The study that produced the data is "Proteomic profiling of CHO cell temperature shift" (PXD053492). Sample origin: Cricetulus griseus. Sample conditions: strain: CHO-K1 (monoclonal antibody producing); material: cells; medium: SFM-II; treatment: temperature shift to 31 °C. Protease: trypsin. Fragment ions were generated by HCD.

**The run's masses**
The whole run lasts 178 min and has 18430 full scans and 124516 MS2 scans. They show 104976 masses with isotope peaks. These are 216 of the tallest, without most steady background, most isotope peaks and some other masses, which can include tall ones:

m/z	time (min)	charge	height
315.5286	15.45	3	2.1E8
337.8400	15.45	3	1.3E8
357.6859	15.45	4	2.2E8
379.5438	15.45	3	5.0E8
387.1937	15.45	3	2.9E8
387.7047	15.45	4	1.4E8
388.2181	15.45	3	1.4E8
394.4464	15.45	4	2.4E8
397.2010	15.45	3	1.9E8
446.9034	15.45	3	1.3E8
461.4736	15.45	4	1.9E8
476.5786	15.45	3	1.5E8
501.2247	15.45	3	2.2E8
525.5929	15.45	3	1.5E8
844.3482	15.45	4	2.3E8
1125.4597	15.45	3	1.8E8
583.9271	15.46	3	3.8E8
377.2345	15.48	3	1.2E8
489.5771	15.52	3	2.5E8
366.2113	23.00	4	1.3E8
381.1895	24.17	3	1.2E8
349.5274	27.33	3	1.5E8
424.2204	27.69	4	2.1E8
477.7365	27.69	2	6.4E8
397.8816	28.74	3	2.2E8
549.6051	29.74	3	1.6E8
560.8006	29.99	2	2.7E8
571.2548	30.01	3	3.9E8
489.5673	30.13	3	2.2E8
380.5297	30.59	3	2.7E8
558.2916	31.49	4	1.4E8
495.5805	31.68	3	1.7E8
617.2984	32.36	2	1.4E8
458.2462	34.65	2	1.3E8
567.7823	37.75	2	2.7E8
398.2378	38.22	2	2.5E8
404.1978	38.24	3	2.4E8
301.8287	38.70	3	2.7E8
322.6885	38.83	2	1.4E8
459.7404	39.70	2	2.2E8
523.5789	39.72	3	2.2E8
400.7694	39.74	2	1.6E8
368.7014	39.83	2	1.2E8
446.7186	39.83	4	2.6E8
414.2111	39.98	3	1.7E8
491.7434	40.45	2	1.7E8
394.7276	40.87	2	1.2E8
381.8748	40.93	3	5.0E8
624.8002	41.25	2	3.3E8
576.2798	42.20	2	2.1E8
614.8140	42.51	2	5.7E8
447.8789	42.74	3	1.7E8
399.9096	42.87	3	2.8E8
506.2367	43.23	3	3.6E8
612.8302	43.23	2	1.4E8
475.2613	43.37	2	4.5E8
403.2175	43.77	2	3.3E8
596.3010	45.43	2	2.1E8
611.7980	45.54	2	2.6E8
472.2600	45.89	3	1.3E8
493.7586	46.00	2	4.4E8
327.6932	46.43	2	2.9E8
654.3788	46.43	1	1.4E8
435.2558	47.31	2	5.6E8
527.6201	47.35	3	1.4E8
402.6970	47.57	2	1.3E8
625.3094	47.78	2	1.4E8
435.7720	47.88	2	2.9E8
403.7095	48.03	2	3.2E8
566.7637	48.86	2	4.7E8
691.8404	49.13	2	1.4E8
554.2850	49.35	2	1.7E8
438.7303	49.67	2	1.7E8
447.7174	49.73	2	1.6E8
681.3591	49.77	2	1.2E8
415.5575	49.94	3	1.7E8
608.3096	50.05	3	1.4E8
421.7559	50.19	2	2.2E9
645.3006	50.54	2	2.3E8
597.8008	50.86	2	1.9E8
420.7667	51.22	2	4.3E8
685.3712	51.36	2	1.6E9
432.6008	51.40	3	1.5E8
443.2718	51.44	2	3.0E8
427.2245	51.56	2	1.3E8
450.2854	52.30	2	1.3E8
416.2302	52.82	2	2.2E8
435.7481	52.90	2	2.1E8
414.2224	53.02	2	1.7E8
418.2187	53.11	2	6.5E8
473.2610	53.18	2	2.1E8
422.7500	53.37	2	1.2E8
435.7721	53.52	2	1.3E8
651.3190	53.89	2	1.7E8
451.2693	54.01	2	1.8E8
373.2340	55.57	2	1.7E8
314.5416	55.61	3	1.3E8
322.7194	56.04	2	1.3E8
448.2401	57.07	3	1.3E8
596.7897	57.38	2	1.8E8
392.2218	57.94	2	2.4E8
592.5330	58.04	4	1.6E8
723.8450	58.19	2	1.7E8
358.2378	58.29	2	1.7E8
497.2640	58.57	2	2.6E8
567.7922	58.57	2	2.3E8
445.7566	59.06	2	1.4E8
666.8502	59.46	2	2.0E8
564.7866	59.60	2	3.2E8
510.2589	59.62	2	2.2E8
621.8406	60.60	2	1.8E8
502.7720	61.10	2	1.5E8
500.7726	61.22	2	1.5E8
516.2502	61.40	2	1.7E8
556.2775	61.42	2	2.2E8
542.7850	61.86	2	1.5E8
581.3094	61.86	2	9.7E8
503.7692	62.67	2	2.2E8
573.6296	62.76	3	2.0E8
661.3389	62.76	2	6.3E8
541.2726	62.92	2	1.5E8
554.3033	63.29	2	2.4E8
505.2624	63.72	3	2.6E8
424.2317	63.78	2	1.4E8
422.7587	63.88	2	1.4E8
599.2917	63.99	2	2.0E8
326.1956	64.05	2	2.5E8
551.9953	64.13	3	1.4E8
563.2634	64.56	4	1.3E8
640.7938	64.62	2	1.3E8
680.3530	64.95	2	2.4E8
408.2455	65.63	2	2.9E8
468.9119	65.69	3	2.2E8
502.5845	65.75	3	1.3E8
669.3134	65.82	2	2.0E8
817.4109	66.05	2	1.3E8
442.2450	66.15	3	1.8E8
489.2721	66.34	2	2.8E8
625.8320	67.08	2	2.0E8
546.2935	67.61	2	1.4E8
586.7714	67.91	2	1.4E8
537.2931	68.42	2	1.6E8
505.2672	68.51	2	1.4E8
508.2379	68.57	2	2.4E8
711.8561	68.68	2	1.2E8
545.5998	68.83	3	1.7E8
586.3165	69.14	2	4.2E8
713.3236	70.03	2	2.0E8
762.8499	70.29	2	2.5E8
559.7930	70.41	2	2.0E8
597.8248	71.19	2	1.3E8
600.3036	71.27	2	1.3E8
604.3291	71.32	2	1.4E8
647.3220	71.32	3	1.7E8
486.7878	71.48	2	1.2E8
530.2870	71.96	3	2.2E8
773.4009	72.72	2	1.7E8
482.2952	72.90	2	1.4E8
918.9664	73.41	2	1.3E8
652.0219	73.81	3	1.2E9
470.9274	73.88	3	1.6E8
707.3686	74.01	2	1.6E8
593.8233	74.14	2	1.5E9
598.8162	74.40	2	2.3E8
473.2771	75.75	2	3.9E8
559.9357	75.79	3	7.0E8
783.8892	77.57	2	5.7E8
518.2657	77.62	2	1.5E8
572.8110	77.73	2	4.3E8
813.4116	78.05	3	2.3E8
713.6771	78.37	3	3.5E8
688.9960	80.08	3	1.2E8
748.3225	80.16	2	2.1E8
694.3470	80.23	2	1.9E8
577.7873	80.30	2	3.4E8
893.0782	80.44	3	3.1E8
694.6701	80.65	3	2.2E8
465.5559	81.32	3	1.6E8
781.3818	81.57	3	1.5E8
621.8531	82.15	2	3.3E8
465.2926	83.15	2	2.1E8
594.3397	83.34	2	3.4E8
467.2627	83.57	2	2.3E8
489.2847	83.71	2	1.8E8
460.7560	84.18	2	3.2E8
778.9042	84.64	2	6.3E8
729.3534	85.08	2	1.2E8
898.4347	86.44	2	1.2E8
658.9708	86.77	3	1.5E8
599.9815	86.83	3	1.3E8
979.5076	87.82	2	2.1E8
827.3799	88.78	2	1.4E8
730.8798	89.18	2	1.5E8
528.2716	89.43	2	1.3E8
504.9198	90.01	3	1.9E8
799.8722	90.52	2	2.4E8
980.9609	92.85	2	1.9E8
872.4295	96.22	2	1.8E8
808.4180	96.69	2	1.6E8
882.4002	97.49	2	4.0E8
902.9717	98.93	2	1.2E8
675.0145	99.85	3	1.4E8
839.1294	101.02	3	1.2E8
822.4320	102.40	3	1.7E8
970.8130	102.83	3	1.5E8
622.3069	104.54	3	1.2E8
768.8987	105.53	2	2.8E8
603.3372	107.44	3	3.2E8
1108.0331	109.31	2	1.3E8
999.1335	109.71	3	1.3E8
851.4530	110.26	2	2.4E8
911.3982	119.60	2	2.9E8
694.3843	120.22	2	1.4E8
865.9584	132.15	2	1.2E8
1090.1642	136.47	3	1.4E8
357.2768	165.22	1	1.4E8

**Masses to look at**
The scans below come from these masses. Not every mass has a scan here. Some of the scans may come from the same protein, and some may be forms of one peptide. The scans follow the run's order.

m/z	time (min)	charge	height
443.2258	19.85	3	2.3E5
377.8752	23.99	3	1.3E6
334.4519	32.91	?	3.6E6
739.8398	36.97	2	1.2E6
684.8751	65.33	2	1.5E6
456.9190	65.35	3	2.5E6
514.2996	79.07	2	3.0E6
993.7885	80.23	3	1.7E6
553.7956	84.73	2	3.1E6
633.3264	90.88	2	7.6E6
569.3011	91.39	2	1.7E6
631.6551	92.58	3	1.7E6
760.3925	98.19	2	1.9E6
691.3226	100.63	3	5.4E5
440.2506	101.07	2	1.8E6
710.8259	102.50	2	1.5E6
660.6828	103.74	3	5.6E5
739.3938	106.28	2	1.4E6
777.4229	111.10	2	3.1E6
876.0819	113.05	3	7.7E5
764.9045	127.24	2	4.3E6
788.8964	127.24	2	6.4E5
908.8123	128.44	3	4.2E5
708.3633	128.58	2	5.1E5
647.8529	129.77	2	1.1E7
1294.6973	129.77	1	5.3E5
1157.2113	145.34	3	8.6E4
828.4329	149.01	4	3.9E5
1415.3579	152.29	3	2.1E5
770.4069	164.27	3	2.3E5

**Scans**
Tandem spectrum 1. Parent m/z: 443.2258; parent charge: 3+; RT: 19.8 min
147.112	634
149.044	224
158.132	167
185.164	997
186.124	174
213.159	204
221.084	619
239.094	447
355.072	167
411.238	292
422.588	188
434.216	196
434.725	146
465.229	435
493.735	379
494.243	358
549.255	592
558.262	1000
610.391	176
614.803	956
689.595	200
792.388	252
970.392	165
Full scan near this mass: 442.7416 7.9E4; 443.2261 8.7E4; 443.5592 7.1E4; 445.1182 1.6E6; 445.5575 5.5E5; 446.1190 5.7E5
Assigned peaks:
| m/z | ion |
|---|---|
| 147.11 | y1 +K |
| 792.39 | y7 |
| 465.23 | y8++ +H |
| 493.74 | y9++ +G |
| 558.26 | y10++ +E |
| 614.80 | y11++ +L |
| 213.16 | b2 +VL |
| 549.26 | y10-H2O++ |
| 185.16 | a2 |
Interpretation: VLEGHAEKDAMK
Assignment confidence: 0.99
Other possibilities: none close
Source protein: Lupus La protein homolog (Ssb, G3GU92)

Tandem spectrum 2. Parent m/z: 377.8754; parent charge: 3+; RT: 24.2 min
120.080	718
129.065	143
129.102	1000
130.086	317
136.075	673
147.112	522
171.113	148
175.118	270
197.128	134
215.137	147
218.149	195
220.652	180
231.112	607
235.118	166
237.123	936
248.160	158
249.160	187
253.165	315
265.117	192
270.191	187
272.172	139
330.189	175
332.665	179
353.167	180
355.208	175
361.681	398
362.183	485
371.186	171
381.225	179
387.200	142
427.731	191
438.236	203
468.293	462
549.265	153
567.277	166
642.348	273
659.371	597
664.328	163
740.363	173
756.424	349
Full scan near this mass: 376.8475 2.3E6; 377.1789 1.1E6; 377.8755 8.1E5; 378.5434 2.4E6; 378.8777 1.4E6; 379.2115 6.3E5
Assigned peaks:
| m/z | ion |
|---|---|
| 147.11 | y1 +K |
| 438.24 | y3 +YQ |
| 567.28 | y4 +E |
| 664.33 | y5 +P |
| 332.67 | y5++ |
| 270.19 | b2 +IR |
| 468.29 | b4 +PT |
| 129.10 | y1-H2O |
| 130.09 | y1-NH3 |
| 549.27 | y4-H2O |
| 253.17 | b2-NH3 |
| 175.12 | b3-H2O++ |
| 355.21 | int(RPT) |
| 136.08 | imm. Y |
Interpretation: IRPTPEYQK
Assignment confidence: 0.99
Other possibilities: none close
Source protein: Alkylglycerone-phosphate synthase (Agps, A0A8C2LHC6)

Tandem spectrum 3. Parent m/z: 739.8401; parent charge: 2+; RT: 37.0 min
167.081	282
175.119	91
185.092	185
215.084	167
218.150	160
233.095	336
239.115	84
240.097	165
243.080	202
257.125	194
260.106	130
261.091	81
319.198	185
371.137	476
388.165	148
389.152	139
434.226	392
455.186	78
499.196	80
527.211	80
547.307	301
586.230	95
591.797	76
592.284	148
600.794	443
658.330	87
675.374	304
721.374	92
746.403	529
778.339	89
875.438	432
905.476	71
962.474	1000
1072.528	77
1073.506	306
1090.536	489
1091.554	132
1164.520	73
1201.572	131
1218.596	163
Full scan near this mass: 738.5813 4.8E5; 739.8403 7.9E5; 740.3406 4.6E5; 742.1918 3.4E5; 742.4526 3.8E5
Assigned peaks:
| m/z | ion |
|---|---|
| 218.15 | y2 +AK |
| 319.20 | y3 +T |
| 434.23 | y4 +D |
| 547.31 | y5 +I |
| 675.37 | y6 +Q |
| 746.40 | y7 +A |
| 875.44 | y8 +E |
| 962.47 | y9 +S |
| 1090.54 | y10 +Q |
| 1218.60 | y11 +Q |
| 261.09 | b2 +EM |
| 389.15 | b3 +Q |
| 1072.53 | y10-H2O |
| 1073.51 | y10-NH3 |
| 1201.57 | y11-NH3 |
| 600.79 | y11-H2O++ |
| 243.08 | b2-H2O |
| 371.14 | b3-H2O |
| 499.20 | b4-H2O |
| 586.23 | b5-H2O |
| 233.10 | a2 |
| 257.13 | int(QQ) |
| 260.11 | int(MQ) |
| 388.17 | int(MQQ) |
Interpretation: EMQQSEAQIDTAK
Assignment confidence: 0.99
Other possibilities: none close
Source protein: Probable ATP-dependent RNA helicase DDX27 (Ddx27, A0A8C2M796)

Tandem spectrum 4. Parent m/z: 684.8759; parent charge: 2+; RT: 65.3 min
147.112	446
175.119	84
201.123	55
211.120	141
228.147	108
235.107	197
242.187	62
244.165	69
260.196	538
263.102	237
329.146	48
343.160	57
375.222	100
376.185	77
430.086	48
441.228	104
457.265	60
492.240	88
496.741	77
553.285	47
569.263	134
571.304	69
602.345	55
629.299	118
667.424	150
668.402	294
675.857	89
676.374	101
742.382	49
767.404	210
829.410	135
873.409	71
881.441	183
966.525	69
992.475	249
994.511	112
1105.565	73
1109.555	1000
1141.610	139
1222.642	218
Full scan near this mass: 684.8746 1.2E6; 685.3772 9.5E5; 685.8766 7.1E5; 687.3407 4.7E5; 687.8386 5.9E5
Assigned peaks:
| m/z | ion |
|---|---|
| 147.11 | y1 +K |
| 260.20 | y2 +L |
| 375.22 | y3 +D |
| 602.35 | y5 +NL |
| 1141.61 | y10 |
| 571.30 | y10++ |
| 228.15 | b2 +AR |
| 569.26 | b5 +PED |
| 767.40 | b7 +VV |
| 881.44 | b8 +N |
| 441.23 | b8++ |
| 1109.56 | b10 +LD |
| 1222.64 | b11 +L |
| 242.19 | y2-H2O |
| 211.12 | b2-NH3 |
| 676.37 | p-NH3++ |
| 343.16 | int(NLD) |
Interpretation: ARPEDVVNLDLK
Assignment confidence: 0.99
Other possibilities: none close
Source protein: Beta-parvin isoform X2 (Parvb, A0A9J7JBU9)

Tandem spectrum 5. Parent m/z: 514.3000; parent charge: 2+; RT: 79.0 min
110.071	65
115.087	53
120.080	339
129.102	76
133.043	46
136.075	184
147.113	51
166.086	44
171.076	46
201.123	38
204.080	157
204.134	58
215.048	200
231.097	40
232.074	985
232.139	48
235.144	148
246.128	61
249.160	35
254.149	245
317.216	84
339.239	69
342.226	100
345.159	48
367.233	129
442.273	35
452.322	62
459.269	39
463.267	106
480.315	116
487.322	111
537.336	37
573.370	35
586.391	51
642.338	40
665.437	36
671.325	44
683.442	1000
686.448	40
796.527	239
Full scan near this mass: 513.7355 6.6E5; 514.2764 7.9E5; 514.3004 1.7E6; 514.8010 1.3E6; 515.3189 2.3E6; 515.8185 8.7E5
Assigned peaks:
| m/z | ion |
|---|---|
| 147.11 | y1 +K |
| 204.13 | y2 +G |
| 317.22 | y3 +L |
| 487.32 | y5 +GL |
| 586.39 | y6 +V |
| 683.44 | y7 +P |
| 342.23 | y7++ |
| 796.53 | y8 +I |
| 232.07 | b2 +AC(cam) |
| 345.16 | b3 +I |
| 129.10 | y1-H2O |
| 204.08 | a2 |
| 254.15 | int(PVG) |
| 367.23 | int(IPVG) |
| 480.32 | int(PVGLL) |
| 537.34 | int(PVGLLG) |
| 133.04 | imm. C(cam) |
Interpretation: AC(cam)IPVGLLGK
Assignment confidence: 0.99
Other possibilities: none close
Source protein: Probable ATP-dependent RNA helicase DDX27 (Ddx27, A0A8C2M796)

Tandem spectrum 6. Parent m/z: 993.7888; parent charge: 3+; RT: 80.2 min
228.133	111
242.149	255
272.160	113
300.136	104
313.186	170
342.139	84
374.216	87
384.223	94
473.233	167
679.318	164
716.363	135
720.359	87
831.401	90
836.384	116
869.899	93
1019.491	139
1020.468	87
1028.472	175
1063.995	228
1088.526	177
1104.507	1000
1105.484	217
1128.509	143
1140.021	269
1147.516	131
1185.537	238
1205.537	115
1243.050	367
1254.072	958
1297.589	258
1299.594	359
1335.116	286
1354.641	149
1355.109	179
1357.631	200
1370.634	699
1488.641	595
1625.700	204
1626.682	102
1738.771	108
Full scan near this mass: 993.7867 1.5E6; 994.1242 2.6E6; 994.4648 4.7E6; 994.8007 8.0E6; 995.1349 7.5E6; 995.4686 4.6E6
Assigned peaks:
| m/z | ion |
|---|---|
| 1147.52 | y9 |
| 1488.64 | y12 +PED |
| 1625.70 | y13 +H |
| 1738.77 | y14 +I |
| 869.90 | y14++ |
| 1020.47 | y17++ +SVD |
| 1104.51 | y19++ +PA |
| 1140.02 | y20++ +A |
| 1205.54 | y21++ +M |
| 1254.07 | y22++ +P |
| 1297.59 | y23++ +S |
| 272.16 | b3 +SAI |
| 473.23 | b5 +NS |
| 1354.64 | b14 |
| 1028.47 | y8-H2O |
| 228.13 | int(IN) |
| 242.15 | int(QL) |
| 300.14 | int(PMA) |
Interpretation: SAINSPMAPASVDIHPEDTQLEENEER
Assignment confidence: 0.90
Other possibilities: none close
Source protein: Beta-parvin isoform X2 (Parvb, A0A9J7JBU9)

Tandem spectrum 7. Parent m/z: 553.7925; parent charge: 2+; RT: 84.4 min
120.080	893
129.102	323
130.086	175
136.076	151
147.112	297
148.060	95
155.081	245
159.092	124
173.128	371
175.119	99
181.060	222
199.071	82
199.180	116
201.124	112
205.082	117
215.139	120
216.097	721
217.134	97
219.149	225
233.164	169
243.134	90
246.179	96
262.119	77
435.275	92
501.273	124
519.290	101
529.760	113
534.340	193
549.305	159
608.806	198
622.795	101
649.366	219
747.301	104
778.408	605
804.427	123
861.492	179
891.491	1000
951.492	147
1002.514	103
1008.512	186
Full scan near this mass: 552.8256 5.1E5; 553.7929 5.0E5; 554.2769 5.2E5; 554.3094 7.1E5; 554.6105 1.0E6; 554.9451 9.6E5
Assigned peaks:
| m/z | ion |
|---|---|
| 175.12 | y1 +R |
| 435.28 | y3 +FL |
| 534.34 | y4 +V |
| 649.37 | y5 +D |
| 778.41 | y6 +E |
| 891.49 | y7 +L |
| 216.10 | b2 +SQ |
| 501.27 | y8-H2O++ |
| 199.07 | b2-NH3 |
| 215.14 | int(LE-CO) |
| 243.13 | int(LE) |
| 120.08 | imm. F |
Interpretation: SQLEDVFLR
Assignment confidence: 0.99
Other possibilities: none close
Source protein: 5'-3' exonuclease PLD3 (Pld3, G3HNQ5)

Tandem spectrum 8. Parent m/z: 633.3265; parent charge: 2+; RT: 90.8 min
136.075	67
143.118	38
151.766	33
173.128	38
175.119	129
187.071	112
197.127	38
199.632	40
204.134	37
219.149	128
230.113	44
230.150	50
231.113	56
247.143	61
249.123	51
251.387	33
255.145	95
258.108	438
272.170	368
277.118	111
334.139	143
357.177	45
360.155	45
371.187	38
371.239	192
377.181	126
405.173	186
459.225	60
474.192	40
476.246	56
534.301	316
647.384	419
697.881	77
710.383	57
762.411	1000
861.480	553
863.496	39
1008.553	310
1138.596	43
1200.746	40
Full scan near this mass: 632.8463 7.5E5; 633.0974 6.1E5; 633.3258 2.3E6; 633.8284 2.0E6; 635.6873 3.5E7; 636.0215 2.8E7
Assigned peaks:
| m/z | ion |
|---|---|
| 175.12 | y1 +R |
| 272.17 | y2 +P |
| 371.24 | y3 +V |
| 534.30 | y4 +Y |
| 647.38 | y5 +L |
| 762.41 | y6 +D |
| 861.48 | y7 +V |
| 1008.55 | y8 +F |
| 258.11 | b3 +AGE |
| 405.17 | b4 +F |
| 255.15 | y2-NH3 |
| 230.11 | a3 |
| 377.18 | a4 |
| 187.07 | int(GE) |
| 197.13 | int(VP) |
| 219.15 | int(FV-CO) |
| 247.14 | int(FV) |
| 249.12 | int(EF-CO) |
| 277.12 | int(EF) |
| 334.14 | int(GEF) |
| 136.08 | imm. Y |
Interpretation: AGEFVDLYVPR
Assignment confidence: 0.99
Other possibilities: none close
Source protein: 40S ribosomal protein S21 (Rps21, G3HGW7)

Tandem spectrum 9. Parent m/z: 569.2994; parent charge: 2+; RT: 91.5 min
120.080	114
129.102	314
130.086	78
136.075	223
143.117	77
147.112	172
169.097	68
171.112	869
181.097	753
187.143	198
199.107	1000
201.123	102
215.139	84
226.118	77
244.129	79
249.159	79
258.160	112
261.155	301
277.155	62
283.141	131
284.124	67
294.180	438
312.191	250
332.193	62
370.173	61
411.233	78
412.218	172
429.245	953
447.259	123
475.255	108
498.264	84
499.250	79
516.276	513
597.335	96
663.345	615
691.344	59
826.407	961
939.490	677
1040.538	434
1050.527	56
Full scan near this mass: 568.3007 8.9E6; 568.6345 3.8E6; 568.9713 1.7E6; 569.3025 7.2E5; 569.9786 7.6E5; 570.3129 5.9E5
Assigned peaks:
| m/z | ion |
|---|---|
| 147.11 | y1 +K |
| 261.16 | y2 +N |
| 171.11 | b2 +GL |
| 129.10 | y1-H2O |
| 130.09 | y1-NH3 |
| 244.13 | y2-NH3 |
| 143.12 | a2 |
| 136.08 | imm. Y |
Interpretation: GLYKEEGVNK with an M+1 precursor
Assignment confidence: 0.25
Other possibilities: LFAPSTARM(ox)K 0.20; something else 0.55
Different peptides fit this precursor.

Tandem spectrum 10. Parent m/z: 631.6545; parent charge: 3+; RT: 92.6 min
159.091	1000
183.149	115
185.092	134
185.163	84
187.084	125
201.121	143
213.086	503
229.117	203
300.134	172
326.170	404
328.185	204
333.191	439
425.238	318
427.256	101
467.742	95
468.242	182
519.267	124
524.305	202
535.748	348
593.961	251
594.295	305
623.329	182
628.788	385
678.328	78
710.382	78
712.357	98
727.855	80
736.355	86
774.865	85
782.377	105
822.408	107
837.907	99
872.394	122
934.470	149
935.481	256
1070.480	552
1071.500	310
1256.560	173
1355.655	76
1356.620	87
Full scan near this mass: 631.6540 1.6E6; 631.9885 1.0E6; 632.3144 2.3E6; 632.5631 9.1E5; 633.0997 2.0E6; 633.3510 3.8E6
Assigned peaks:
| m/z | ion |
|---|---|
| 712.36 | y6 |
| 872.39 | y7 +C(cam) |
| 1070.48 | y9 +PT |
| 535.75 | y9++ |
| 1256.56 | y10 +W |
| 628.79 | y10++ |
| 1355.66 | y11 +V |
| 678.33 | y11++ |
| 727.86 | y12++ +V |
| 593.96 | y15+++ +PDI |
| 326.17 | b3 +IPD |
| 774.87 | b13++ |
| 183.15 | a2 |
| 185.09 | int(PD-CO) |
| 201.12 | int(DI-CO) |
| 213.09 | int(PD) |
| 229.12 | int(DI) |
| 328.19 | int(DIV) |
| 425.24 | int(PDIV) |
| 427.26 | int(DIVV) |
| 524.31 | int(PDIVV) |
| 710.38 | int(PDIVVW) |
| 159.09 | imm. W |
| 594.30 | y15+++ 13C |
Interpretation: IPDIVVWPTC(cam)HDDVVK
Assignment confidence: 0.99
Other possibilities: none close
Source protein: Alkylglycerone-phosphate synthase (Agps, A0A8C2LHC6)

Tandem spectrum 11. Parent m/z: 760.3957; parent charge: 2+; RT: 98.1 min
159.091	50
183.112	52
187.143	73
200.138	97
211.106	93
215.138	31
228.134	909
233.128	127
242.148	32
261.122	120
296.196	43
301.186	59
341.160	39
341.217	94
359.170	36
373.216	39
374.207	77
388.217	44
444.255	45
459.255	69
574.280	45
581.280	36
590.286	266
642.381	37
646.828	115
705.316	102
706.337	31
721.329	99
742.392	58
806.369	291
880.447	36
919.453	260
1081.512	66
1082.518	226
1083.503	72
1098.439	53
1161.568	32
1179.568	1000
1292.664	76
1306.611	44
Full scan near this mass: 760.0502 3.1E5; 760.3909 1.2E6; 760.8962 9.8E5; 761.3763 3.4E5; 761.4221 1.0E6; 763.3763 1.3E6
Assigned peaks:
| m/z | ion |
|---|---|
| 301.19 | y3 +GPK |
| 388.22 | y4 +S |
| 459.26 | y5 +A |
| 574.28 | y6 +D |
| 705.32 | y7 +M |
| 806.37 | y8 +T |
| 919.45 | y9 +L |
| 1082.52 | y10 +Y |
| 1179.57 | y11 +P |
| 590.29 | y11++ |
| 646.83 | y12++ +L |
| 228.13 | b2 +IN |
| 341.22 | b3 +L |
| 581.28 | y11-H2O++ |
| 211.11 | b2-NH3 |
| 200.14 | a2 |
| 187.14 | int(LT-CO) |
| 215.14 | int(LT) |
| 233.13 | int(PY-CO) |
| 261.12 | int(PY) |
| 374.21 | int(LPY) |
Interpretation: INLPYLTMDASGPK
Assignment confidence: 0.99
Other possibilities: none close
Source protein: Stress-70 protein, mitochondrial (HSPA9, O35501)

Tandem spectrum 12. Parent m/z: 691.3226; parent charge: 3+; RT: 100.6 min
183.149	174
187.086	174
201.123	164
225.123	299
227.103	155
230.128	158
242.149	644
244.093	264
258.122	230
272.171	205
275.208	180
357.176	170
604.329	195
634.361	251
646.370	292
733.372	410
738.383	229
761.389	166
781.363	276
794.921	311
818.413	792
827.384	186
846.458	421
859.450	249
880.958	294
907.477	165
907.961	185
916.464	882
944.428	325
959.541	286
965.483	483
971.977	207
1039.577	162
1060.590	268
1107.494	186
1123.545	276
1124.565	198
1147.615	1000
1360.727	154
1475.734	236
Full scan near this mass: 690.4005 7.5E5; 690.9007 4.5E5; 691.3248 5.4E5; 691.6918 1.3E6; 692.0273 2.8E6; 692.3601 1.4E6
Assigned peaks:
| m/z | ion |
|---|---|
| 272.17 | y2 +PR |
| 646.37 | y5 +FNL |
| 761.39 | y6 +D |
| 818.41 | y7 +G |
| 965.48 | y8 +F |
| 781.36 | b6 |
| 944.43 | b7 +Y |
| 1107.49 | b8 +Y |
Interpretation: IC(cam)HQIEYYFGDFNLPR
Assignment confidence: 0.90
Other possibilities: none close
Source protein: Lupus La protein homolog (Ssb, G3GU92)
Probably mixed in: LQNELDNVSTLLEEAEKK, charge 3, m/z 691.69; its peaks: b2 242.15, y2 275.21, y5 604.33, y6 733.37, b7 827.38, y7 846.46, y8 959.54, y9 1060.59, y10 1147.62, y12 1360.73

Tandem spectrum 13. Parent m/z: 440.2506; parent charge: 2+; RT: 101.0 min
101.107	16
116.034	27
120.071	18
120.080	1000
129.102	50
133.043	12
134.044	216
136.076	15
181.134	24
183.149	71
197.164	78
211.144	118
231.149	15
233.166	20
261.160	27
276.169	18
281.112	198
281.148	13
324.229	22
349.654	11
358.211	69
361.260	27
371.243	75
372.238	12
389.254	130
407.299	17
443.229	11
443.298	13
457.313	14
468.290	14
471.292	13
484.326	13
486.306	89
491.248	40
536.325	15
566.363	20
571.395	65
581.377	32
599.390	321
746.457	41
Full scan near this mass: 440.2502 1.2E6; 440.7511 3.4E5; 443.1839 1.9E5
Assigned peaks:
| m/z | ion |
|---|---|
| 134.04 | y1 +D |
| 281.11 | y2 +F |
| 491.25 | y4 +PL |
| 276.17 | b2 +KF |
| 389.25 | b3 +L |
| 486.31 | b4 +P |
| 599.39 | b5 +L |
| 746.46 | b6 +F |
| 116.03 | y1-H2O |
| 371.24 | b3-H2O |
| 581.38 | b5-H2O |
| 101.11 | a1 |
| 361.26 | a3 |
| 571.40 | a5 |
| 183.15 | int(LP-CO) |
| 211.14 | int(LP) |
| 233.17 | int(FL-CO) |
| 261.16 | int(FL) |
| 324.23 | int(LPL) |
| 358.21 | int(FLP) |
| 471.29 | int(FLPL) |
| 120.08 | imm. F |
Interpretation: KFLPLFD
Assignment confidence: 0.95
Other possibilities: none close
Source protein: 10 kDa heat shock protein, mitochondrial (H671_2g6480, A0A061ID29)

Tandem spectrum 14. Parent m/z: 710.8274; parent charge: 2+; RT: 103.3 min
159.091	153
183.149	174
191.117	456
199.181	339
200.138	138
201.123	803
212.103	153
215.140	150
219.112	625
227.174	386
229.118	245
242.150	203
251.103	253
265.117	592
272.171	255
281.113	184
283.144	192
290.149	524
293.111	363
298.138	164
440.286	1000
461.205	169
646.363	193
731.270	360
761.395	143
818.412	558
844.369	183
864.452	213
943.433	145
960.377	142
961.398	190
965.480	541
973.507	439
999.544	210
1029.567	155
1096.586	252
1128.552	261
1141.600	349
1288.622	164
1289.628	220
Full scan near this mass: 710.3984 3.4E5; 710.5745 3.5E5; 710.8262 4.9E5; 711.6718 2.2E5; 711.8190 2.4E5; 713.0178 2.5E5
Relative to scan 12, this peptide measures about 651.31 Da lighter. Recurring here: that scan's y2, y5, y6, y7 and y8.
Assigned peaks:
| m/z | ion |
|---|---|
| 272.17 | y2 +PR |
| 646.36 | y5 +FNL |
| 761.40 | y6 +D |
| 818.41 | y7 +G |
| 965.48 | y8 +F |
| 1128.55 | y9 +Y |
| 293.11 | b2 +EY |
| 265.12 | a2 |
Interpretation: EYYFGDFNLPR
Assignment confidence: 0.99
Other possibilities: none close
Source protein: Lupus La protein homolog (Ssb, G3GU92)

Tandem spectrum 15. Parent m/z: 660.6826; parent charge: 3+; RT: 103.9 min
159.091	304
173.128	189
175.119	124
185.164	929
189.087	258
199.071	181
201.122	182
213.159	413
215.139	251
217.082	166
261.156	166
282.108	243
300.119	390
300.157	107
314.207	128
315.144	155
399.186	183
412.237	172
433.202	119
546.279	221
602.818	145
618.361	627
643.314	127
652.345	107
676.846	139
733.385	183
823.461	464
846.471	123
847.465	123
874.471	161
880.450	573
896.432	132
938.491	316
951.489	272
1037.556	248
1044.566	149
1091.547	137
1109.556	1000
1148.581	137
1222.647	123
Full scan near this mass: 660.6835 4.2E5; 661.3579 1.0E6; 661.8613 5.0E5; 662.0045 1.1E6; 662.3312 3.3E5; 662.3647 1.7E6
Assigned peaks:
| m/z | ion |
|---|---|
| 823.46 | y7 |
| 412.24 | y7++ |
| 938.49 | y8 +D |
| 1037.56 | y9 +V |
| 217.08 | b2 +DT |
| 1148.58 | y10-NH3 |
| 199.07 | b2-H2O |
| 300.12 | b3-H2O |
| 399.19 | b4-H2O |
| 189.09 | a2 |
| 314.21 | int(TVI) |
| 159.09 | imm. W |
Interpretation: DTTVIVWQVDPDTHLLK
Assignment confidence: 0.90
Other possibilities: none close
Source protein: WD repeat-containing protein 26 (Wdr26, A0A9J7G4N6)
Probably mixed in: VLGTAFDPFLGGK, charge 2, m/z 661.36; its peaks: b2 213.16, y3 261.16, y6 618.36, y7 733.39, y8 880.45, y9 951.49, y11 1109.56, y12 1222.65

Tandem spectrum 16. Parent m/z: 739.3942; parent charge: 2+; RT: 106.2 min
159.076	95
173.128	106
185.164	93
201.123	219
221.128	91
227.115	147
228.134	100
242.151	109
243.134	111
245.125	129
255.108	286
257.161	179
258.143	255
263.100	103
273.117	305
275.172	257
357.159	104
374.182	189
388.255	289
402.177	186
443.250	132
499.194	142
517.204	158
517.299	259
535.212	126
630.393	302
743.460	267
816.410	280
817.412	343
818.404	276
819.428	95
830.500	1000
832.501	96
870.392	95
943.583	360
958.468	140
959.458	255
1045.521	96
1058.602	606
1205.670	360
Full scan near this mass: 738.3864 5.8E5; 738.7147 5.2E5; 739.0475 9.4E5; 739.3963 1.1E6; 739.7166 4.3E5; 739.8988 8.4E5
Assigned peaks:
| m/z | ion |
|---|---|
| 275.17 | y2 +QK |
| 388.26 | y3 +I |
| 517.30 | y4 +E |
| 630.39 | y5 +L |
| 743.46 | y6 +I |
| 830.50 | y7 +S |
| 943.58 | y8 +I |
| 1058.60 | y9 +D |
| 1205.67 | y10 +F |
| 273.12 | b4 |
| 535.21 | b6 +FD |
| 257.16 | y2-H2O |
| 258.14 | y2-NH3 |
| 255.11 | b4-H2O |
| 402.18 | b5-H2O |
| 517.20 | b6-H2O |
| 245.13 | a4 |
| 159.08 | int(GT) |
| 173.13 | int(IS-CO) |
| 201.12 | int(IS) |
| 242.15 | int(IQ) |
| 243.13 | int(LE) |
| 263.10 | int(FD) |
| 443.25 | int(SILE) |
Interpretation: GGGTFDISILEIQK
Assignment confidence: 0.99
Other possibilities: none close
Source protein: Stress-70 protein, mitochondrial (HSPA9, O35501)

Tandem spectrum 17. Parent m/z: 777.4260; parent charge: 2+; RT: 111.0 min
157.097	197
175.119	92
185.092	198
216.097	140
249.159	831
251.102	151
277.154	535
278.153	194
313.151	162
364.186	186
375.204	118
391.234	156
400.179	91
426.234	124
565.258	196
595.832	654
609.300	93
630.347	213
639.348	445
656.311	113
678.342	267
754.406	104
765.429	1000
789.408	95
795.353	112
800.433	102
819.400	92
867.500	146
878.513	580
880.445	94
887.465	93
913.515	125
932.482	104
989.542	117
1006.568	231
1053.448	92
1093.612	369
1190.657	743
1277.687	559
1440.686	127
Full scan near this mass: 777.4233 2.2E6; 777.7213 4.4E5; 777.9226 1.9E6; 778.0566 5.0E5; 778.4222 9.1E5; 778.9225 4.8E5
Assigned peaks:
| m/z | ion |
|---|---|
| 278.15 | y2 +MK |
| 391.23 | y3 +L |
| 765.43 | y7 |
| 878.51 | y8 +I |
| 1006.57 | y9 +Q |
| 1093.61 | y10 +S |
| 1190.66 | y11 +P |
| 595.83 | y11++ |
| 1277.69 | y12 +S |
| 639.35 | y12++ |
| 277.15 | b2 +LY |
| 364.19 | b3 +S |
| 789.41 | b7 |
| 989.54 | y9-NH3 |
| 630.35 | y12-H2O++ |
| 249.16 | a2 |
| 157.10 | int(SP-CO) |
| 185.09 | int(SP) |
| 216.10 | int(SQ) |
| 251.10 | int(YS) |
| 313.15 | int(PSQ) |
| 375.20 | int(GAFV) |
| 400.18 | int(SPSQ) |
| 426.23 | int(PSQI) |
Interpretation: LYSPSQIGAFVLMK
Assignment confidence: 0.90
Other possibilities: none close
Source protein: Stress-70 protein, mitochondrial (HSPA9, O35501)
Probably mixed in: IPIHNEDITYDELVLMMQR, charge 3, m/z 777.39; its peaks: y1 175.12, y4 565.26, y5 678.34, b7 819.40, b8 932.48

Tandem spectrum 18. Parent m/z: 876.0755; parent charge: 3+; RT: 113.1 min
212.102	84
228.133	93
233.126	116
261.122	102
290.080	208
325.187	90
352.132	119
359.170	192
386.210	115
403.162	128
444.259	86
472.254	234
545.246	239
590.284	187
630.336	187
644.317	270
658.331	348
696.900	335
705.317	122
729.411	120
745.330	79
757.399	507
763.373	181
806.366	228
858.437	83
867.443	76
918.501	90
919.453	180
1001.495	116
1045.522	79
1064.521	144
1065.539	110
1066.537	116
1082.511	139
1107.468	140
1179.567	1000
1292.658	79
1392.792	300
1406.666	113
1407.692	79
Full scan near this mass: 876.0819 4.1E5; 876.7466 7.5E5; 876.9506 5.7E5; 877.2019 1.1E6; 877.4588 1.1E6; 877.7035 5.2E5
Against scan 11, this peptide measures about 1106.43 Da heavier. Shared peaks include that scan's y7, y8, y9, y10, y11 and y11++.
Assigned peaks:
| m/z | ion |
|---|---|
| 705.32 | y7 |
| 806.37 | y8 +T |
| 919.45 | y9 +L |
| 1082.51 | y10 +Y |
| 1179.57 | y11 +P |
| 590.28 | y11++ |
| 1292.66 | y12 +L |
| 290.08 | b2 +C(cam)E |
| 403.16 | b3 +L |
| 1107.47 | b10 |
| 1064.52 | y10-H2O |
| 745.33 | b7-H2O |
| 325.19 | int(NLP) |
Interpretation: C(cam)ELSSSVQTDINLPYLTMDASGPK
Assignment confidence: 0.90
Other possibilities: none close
Source protein: Stress-70 protein, mitochondrial (HSPA9, O35501)

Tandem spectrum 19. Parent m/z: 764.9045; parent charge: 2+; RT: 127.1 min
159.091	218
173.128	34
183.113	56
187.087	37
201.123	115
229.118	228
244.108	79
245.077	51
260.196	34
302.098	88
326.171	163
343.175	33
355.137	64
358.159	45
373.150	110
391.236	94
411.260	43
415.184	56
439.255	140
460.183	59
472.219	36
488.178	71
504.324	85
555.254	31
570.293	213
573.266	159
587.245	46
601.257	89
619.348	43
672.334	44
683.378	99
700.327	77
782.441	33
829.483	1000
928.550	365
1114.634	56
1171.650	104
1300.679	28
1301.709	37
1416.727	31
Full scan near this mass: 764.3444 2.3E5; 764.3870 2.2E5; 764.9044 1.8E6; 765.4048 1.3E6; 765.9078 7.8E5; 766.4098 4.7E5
Assigned peaks:
| m/z | ion |
|---|---|
| 260.20 | y2 +IK |
| 391.24 | y3 +M |
| 504.32 | y4 +I |
| 619.35 | y5 +D |
| 829.48 | y7 +PL |
| 928.55 | y8 +V |
| 1114.63 | y9 +W |
| 1171.65 | y10 +G |
| 1300.68 | y11 +E |
| 229.12 | b2 +LD |
| 358.16 | b3 +E |
| 415.18 | b4 +G |
| 601.26 | b5 +W |
| 700.33 | b6 +V |
| 201.12 | a2 |
| 573.27 | a5 |
| 672.33 | a6 |
| 244.11 | int(GW) |
| 245.08 | int(DE) |
| 302.10 | int(DEG) |
| 326.17 | int(PLD) |
| 343.18 | int(GWV) |
| 355.14 | int(EGW-H2O) |
| 373.15 | int(EGW) |
| 439.26 | int(PLDI) |
| 472.22 | int(EGWV) |
| 488.18 | int(DEGW) |
| 570.29 | int(PLDIM) |
| 683.38 | int(PLDIMI) |
| 159.09 | imm. W |
Interpretation: LDEGWVPLDIMIK
Assignment confidence: 0.99
Other possibilities: none close
Source protein: Lupus La protein homolog (Ssb, G3GU92)

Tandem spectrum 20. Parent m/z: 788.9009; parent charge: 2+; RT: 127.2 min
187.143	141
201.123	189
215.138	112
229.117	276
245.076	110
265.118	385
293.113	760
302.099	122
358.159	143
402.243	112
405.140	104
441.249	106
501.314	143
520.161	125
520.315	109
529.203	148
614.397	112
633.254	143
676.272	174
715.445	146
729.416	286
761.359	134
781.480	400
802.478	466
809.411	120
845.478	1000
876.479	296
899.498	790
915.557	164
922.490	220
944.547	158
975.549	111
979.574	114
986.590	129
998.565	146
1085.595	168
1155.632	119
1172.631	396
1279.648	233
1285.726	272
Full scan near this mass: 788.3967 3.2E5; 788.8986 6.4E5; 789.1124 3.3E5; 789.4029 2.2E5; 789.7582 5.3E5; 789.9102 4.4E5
Assigned peaks:
| m/z | ion |
|---|---|
| 520.32 | y4 |
| 845.48 | y7 +PLD |
| 944.55 | y8 +V |
| 229.12 | b2 +LD |
| 358.16 | b3 +E |
| 633.25 | b5 +GW(diox) |
| 781.48 | y7-CH4SO |
| 1155.63 | y10-CH4SO |
| 201.12 | a2 |
| 302.10 | int(DEG) |
| 405.14 | int(EGW(diox)) |
Interpretation: LDEGW(diox)VPLDIM(ox)IK
Assignment confidence: 0.40
Other possibilities: something else 0.60
Source protein: Lupus La protein homolog (Ssb, G3GU92), if the peptide is right

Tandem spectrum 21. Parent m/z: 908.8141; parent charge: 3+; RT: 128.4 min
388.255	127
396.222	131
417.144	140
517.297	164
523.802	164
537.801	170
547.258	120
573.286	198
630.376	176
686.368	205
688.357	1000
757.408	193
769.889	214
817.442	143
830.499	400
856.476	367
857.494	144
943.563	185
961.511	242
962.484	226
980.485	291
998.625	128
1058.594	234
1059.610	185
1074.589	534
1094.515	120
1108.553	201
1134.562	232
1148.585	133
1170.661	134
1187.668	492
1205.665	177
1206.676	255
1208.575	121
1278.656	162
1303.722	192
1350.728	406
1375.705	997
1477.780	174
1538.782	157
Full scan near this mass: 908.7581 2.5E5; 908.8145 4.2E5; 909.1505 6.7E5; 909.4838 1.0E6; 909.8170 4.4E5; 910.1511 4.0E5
Compared with scan 16, this peptide measures about 1246.65 Da heavier. Shared peaks include that scan's y3, y4, y7, y9 and y10.
Assigned peaks:
| m/z | ion |
|---|---|
| 388.26 | y3 +IQK |
| 517.30 | y4 +E |
| 630.38 | y5 +L |
| 830.50 | y7 +SI |
| 1058.59 | y9 +DI |
| 1205.67 | y10 +F |
| 1477.78 | y14 |
| 573.29 | b5 |
| 686.37 | b6 +I |
| 757.41 | b7 +A |
| 856.48 | b8 +V |
| 1134.56 | b10 +YD |
| 1187.67 | y10-H2O |
| 1206.68 | y10 13C |
Interpretation: SEDKIIAVYDLGGGTFDISILEIQK
Assignment confidence: 0.99
Other possibilities: none close
Source protein: Stress-70 protein, mitochondrial (HSPA9, O35501)
Probably mixed in: QVEHPLLSGLLYPGLQALDEEYLK, charge 3, m/z 909.14; its peaks: b9 961.51, y8 980.49, b10 1074.59, y9 1108.55, y11 1278.66, b12 1350.73, y12 1375.71

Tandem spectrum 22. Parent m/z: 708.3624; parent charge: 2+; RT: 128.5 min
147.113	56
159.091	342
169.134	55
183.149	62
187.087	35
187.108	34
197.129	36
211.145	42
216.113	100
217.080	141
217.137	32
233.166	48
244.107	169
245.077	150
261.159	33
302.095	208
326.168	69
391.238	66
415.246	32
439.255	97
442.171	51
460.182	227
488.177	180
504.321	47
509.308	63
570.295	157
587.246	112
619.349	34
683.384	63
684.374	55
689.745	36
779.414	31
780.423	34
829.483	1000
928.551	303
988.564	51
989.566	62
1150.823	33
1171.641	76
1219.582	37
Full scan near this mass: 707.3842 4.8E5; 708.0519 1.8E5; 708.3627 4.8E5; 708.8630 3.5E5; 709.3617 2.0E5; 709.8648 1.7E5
Compared with scan 19, this peptide measures about 113.08 Da lighter. The peaks in common include that scan's y3, y4, y5, y7 and y8. Moved by the same mass: that scan's b3 to 245.08 (b2 here), b4 to 302.10 (b3 here), b5 to 488.18 (b4 here), b6 to 587.25 (b5 here), y2 to 147.11 (y1 here).
Assigned peaks:
| m/z | ion |
|---|---|
| 147.11 | y1 +K |
| 391.24 | y3 +MI |
| 504.32 | y4 +I |
| 619.35 | y5 +D |
| 829.48 | y7 +PL |
| 415.25 | y7++ |
| 928.55 | y8 +V |
| 245.08 | b2 +DE |
| 302.10 | b3 +G |
| 488.18 | b4 +W |
| 587.25 | b5 +V |
| 217.08 | a2 |
| 460.18 | a4 |
| 169.13 | int(VP-CO) |
| 183.15 | int(PL-CO) |
| 197.13 | int(VP) |
| 211.15 | int(PL) |
| 216.11 | int(GW-CO) |
| 244.11 | int(GW) |
| 326.17 | int(PLD) |
| 439.26 | int(PLDI) |
| 570.30 | int(PLDIM) |
| 159.09 | imm. W |
Interpretation: DEGWVPLDIMIK
Assignment confidence: 0.99
Other possibilities: none close
Source protein: Lupus La protein homolog (Ssb, G3GU92)

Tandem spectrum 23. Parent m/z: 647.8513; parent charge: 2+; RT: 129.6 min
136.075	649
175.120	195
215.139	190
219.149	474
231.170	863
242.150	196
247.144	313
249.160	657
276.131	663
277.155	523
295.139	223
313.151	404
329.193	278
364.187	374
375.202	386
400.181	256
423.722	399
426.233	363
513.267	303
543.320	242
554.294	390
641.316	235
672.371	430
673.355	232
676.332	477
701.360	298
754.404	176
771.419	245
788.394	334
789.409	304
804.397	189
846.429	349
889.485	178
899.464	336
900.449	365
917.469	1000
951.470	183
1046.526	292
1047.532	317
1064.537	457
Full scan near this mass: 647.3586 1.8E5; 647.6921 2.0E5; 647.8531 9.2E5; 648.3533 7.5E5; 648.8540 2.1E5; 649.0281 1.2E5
Relative to scan 17, this peptide measures about 259.15 Da lighter. Recurring here: scan 17's b2, b3 and b7.
Assigned peaks:
| m/z | ion |
|---|---|
| 231.17 | y2 +VL |
| 277.16 | b2 +LY |
| 364.19 | b3 +S |
| 676.33 | b6 +PSQ |
| 789.41 | b7 +I |
| 846.43 | b8 +G |
| 917.47 | b9 +A |
| 1064.54 | b10 +F |
| 899.46 | b9-H2O |
| 900.45 | b9-NH3 |
| 1046.53 | b10-H2O |
| 249.16 | a2 |
| 219.15 | int(FV-CO) |
| 242.15 | int(QI) |
| 247.14 | int(FV) |
| 276.13 | int(GAF) |
| 295.14 | int(PSQ-H2O) |
| 313.15 | int(PSQ) |
| 375.20 | int(GAFV) |
| 400.18 | int(SPSQ) |
| 426.23 | int(PSQI) |
| 554.29 | int(PSQIGA) |
| 136.08 | imm. Y |
| 1047.53 | b10-H2O 13C |
Interpretation: LYSPSQIGAFVL
Assignment confidence: 0.99
Other possibilities: none close
Source protein: Stress-70 protein, mitochondrial (HSPA9, O35501)

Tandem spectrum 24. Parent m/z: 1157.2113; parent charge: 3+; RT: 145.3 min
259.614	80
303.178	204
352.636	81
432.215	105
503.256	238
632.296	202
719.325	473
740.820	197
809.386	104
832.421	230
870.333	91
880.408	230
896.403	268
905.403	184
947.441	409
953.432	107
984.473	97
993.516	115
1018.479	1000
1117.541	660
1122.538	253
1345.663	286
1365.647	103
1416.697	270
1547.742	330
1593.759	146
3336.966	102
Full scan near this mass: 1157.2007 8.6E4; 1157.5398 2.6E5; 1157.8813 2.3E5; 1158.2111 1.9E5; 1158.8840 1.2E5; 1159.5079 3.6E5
Assigned peaks:
| m/z | ion |
|---|---|
| 303.18 | y2 +QR |
| 432.22 | y3 +E |
| 503.26 | y4 +A |
| 632.30 | y5 +E |
| 719.33 | y6 +S |
| 832.42 | y7 +I |
| 947.44 | y8 +D |
| 1018.48 | y9 +A |
| 1117.54 | y10 +V |
| 1345.66 | y12 +DL |
| 1416.70 | y13 +A |
| 1547.74 | y14 +M |
| 809.39 | b7 |
| 880.41 | b8 +A |
| 993.52 | b9 +L |
| 1122.54 | b10 +E |
| 1365.65 | b12 +DQ |
| 740.82 | b13++ +D |
| 1593.76 | b14 +L |
| 905.40 | b16++ +DT |
| 896.40 | b16-H2O++ |
| 953.43 | b17-NH3++ |
Interpretation: DLHESLNALEDQDLDTLMADLVADISEAEQR
Assignment confidence: 0.99
Other possibilities: none close
Source protein: Amyloid beta A4 precursor protein-binding family B member 1-interacting protein (Apbb1ip, A0A9J7FN53)

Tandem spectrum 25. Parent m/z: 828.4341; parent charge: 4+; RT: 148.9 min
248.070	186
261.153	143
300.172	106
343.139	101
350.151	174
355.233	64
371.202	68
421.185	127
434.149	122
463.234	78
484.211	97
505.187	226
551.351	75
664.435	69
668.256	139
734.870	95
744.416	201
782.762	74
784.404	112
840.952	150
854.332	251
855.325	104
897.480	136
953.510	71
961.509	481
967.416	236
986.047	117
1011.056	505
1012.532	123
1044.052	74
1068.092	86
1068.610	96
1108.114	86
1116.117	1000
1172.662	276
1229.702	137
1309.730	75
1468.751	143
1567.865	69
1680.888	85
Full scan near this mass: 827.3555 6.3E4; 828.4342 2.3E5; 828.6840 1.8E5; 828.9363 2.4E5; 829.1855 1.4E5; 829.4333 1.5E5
Assigned peaks:
| m/z | ion |
|---|---|
| 261.15 | y2 +NK |
| 1468.75 | y12 |
| 734.87 | y12++ |
| 784.40 | y13++ +V |
| 1680.89 | y14 +L |
| 840.95 | y14++ |
| 897.48 | y15++ +I |
| 961.51 | y17++ +GA |
| 1011.06 | y18++ +V |
| 1116.12 | y20++ +PI |
| 744.42 | y20+++ |
| 1172.66 | y21++ +L |
| 248.07 | b2 +SC(cam) |
| 434.15 | b3 +W |
| 505.19 | b4 +A |
| 668.26 | b5 +Y |
| 854.33 | b6 +W |
| 967.42 | b7 +I |
| 300.17 | int(WI) |
| 350.15 | int(YW) |
| 355.23 | int(GAIL) |
| 421.19 | int(WAY) |
| 463.23 | int(YWI) |
| 551.35 | int(PIVGAI) |
Interpretation: SC(cam)WAYWILPIVGAILVGFLYRHFTADNK
Assignment confidence: 0.99
Other possibilities: none close
Source protein: Cytochrome b5 type B (LOC113836502, A0A8C2LQD7)

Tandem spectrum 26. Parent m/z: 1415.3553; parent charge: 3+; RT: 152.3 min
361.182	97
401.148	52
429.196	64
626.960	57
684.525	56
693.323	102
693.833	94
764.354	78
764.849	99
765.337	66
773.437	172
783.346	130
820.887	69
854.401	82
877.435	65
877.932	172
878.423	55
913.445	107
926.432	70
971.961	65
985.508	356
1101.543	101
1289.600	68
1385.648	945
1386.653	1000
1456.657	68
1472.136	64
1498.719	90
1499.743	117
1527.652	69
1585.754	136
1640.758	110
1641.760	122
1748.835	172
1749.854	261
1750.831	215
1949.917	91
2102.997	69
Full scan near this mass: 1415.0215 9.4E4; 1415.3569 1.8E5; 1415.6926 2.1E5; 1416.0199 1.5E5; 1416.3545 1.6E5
Assigned peaks:
| m/z | ion |
|---|---|
| 361.18 | y3 +GER |
| 773.44 | y6 +WLI |
| 985.51 | y8 +PD |
| 1385.65 | y12 |
| 693.32 | y12++ |
| 1498.72 | y13 +L |
| 1585.75 | y14 +S |
| 1748.84 | y15 +Y |
| 783.35 | b6 |
| 854.40 | b7 +A |
| 1456.66 | b13 |
| 1640.76 | b15 +AL |
| 765.34 | b6-H2O |
| 401.15 | int(PGMD) |
| 429.20 | int(LADE) |
| 1386.65 | y12 13C |
| 1641.76 | b15 13C |
Interpretation: VLYDYEAADSSELALLADELITVYSLPGMDPDWLIGER with an M+1 precursor
Assignment confidence: 0.90
Other possibilities: none close
Source protein: Endophilin-B2 (Sh3glb2, A0A8C2MPT0)

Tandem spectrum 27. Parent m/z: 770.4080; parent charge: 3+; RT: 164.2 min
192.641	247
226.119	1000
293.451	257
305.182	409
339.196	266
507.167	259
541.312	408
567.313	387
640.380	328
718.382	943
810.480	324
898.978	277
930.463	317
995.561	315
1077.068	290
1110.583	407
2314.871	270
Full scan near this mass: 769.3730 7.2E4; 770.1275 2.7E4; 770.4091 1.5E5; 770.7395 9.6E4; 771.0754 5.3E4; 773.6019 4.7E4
Assigned peaks:
| m/z | ion |
|---|---|
| 305.18 | y3 +SAK |
| 541.31 | y5 +HV |
| 640.38 | y6 +V |
| 810.48 | y8 +GI |
| 995.56 | y10 +AN |
| 1110.58 | y11 +D |
| 1077.07 | y20++ |
| 718.38 | y20+++ |
| 898.98 | y17-H2O++ |
| 226.12 | int(PQ) |
| 567.31 | int(PQIEV) |
Interpretation: GVPQIEVTFDLDANGIVHVSAK
Assignment confidence: 0.45
Other possibilities: GVPQIEVTFDIDANGIVHVSAK 0.45
These differ only by I and L, which have the same mass.
Source protein: Stress-70 protein, mitochondrial (HSPA9, O35501)

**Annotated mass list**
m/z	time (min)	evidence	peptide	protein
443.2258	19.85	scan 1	VLEGHAEKDAMK	Ssb
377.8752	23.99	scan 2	IRPTPEYQK	Agps
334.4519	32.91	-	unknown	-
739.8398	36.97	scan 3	EMQQSEAQIDTAK	Ddx27
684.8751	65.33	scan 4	ARPEDVVNLDLK	Parvb
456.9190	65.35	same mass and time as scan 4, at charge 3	ARPEDVVNLDLK	Parvb
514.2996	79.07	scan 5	AC(cam)IPVGLLGK	Ddx27
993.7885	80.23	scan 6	SAINSPMAPASVDIHPEDTQLEENEER	Parvb
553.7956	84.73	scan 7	SQLEDVFLR	Pld3
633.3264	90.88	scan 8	AGEFVDLYVPR	Rps21
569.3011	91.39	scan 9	GLYKEEGVNK with an M+1 precursor (only a guess)	-
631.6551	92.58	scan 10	IPDIVVWPTC(cam)HDDVVK	Agps
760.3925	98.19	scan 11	INLPYLTMDASGPK	HSPA9
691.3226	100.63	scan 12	IC(cam)HQIEYYFGDFNLPR	Ssb
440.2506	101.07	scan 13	KFLPLFD	10 kDa heat shock protein, mitochondrial (A0A061ID29)
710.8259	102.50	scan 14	EYYFGDFNLPR	Ssb
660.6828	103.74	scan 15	DTTVIVWQVDPDTHLLK	Wdr26
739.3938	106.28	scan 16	GGGTFDISILEIQK	HSPA9
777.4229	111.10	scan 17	LYSPSQIGAFVLMK	HSPA9
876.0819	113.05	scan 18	C(cam)ELSSSVQTDINLPYLTMDASGPK	HSPA9
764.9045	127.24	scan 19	LDEGWVPLDIMIK	Ssb
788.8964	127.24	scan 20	LDEGW(diox)VPLDIM(ox)IK (only a guess)	Ssb, if the peptide is right
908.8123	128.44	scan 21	SEDKIIAVYDLGGGTFDISILEIQK	HSPA9
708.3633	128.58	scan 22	DEGWVPLDIMIK	Ssb
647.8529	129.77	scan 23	LYSPSQIGAFVL	HSPA9
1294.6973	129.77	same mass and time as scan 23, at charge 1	LYSPSQIGAFVL	HSPA9
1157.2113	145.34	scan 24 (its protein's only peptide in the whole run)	DLHESLNALEDQDLDTLMADLVADISEAEQR	Apbb1ip (rests on one peptide)
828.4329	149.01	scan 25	SC(cam)WAYWILPIVGAILVGFLYRHFTADNK	Cytochrome b5 type B (A0A8C2LQD7)
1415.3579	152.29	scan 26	VLYDYEAADSSELALLADELITVYSLPGMDPDWLIGER with an M+1 precursor	Sh3glb2
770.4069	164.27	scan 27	GVPQIEVTFDLDANGIVHVSAK (I or L uncertain)	HSPA9

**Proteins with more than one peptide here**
- Scans 1, 12, 14, 19 and 22: 5 peptides of Lupus La protein homolog (Ssb, G3GU92). These scans cover residues 17-32, 42-54 and 304-315 of its 407 residues. Scan 20 may belong here too.
- Scans 2 and 10: 2 peptides of Alkylglycerone-phosphate synthase (Agps, A0A8C2LHC6). These scans cover residues 217-232 and 393-401 of its 670 residues.
- Scans 3 and 5: 2 peptides of Probable ATP-dependent RNA helicase DDX27 (Ddx27, A0A8C2M796). These scans cover residues 240-249 and 615-627 of its 788 residues.
- Scans 4 and 6: 2 peptides of Beta-parvin isoform X2 (Parvb, A0A9J7JBU9). These scans cover residues 48-74 and 337-348 of its 365 residues.
- Scans 11, 16, 17, 18, 21, 23 and 27: 7 peptides of Stress-70 protein, mitochondrial (HSPA9, O35501). These scans cover residues 160-173, 235-259, 317-340 and 514-535 of its 679 residues.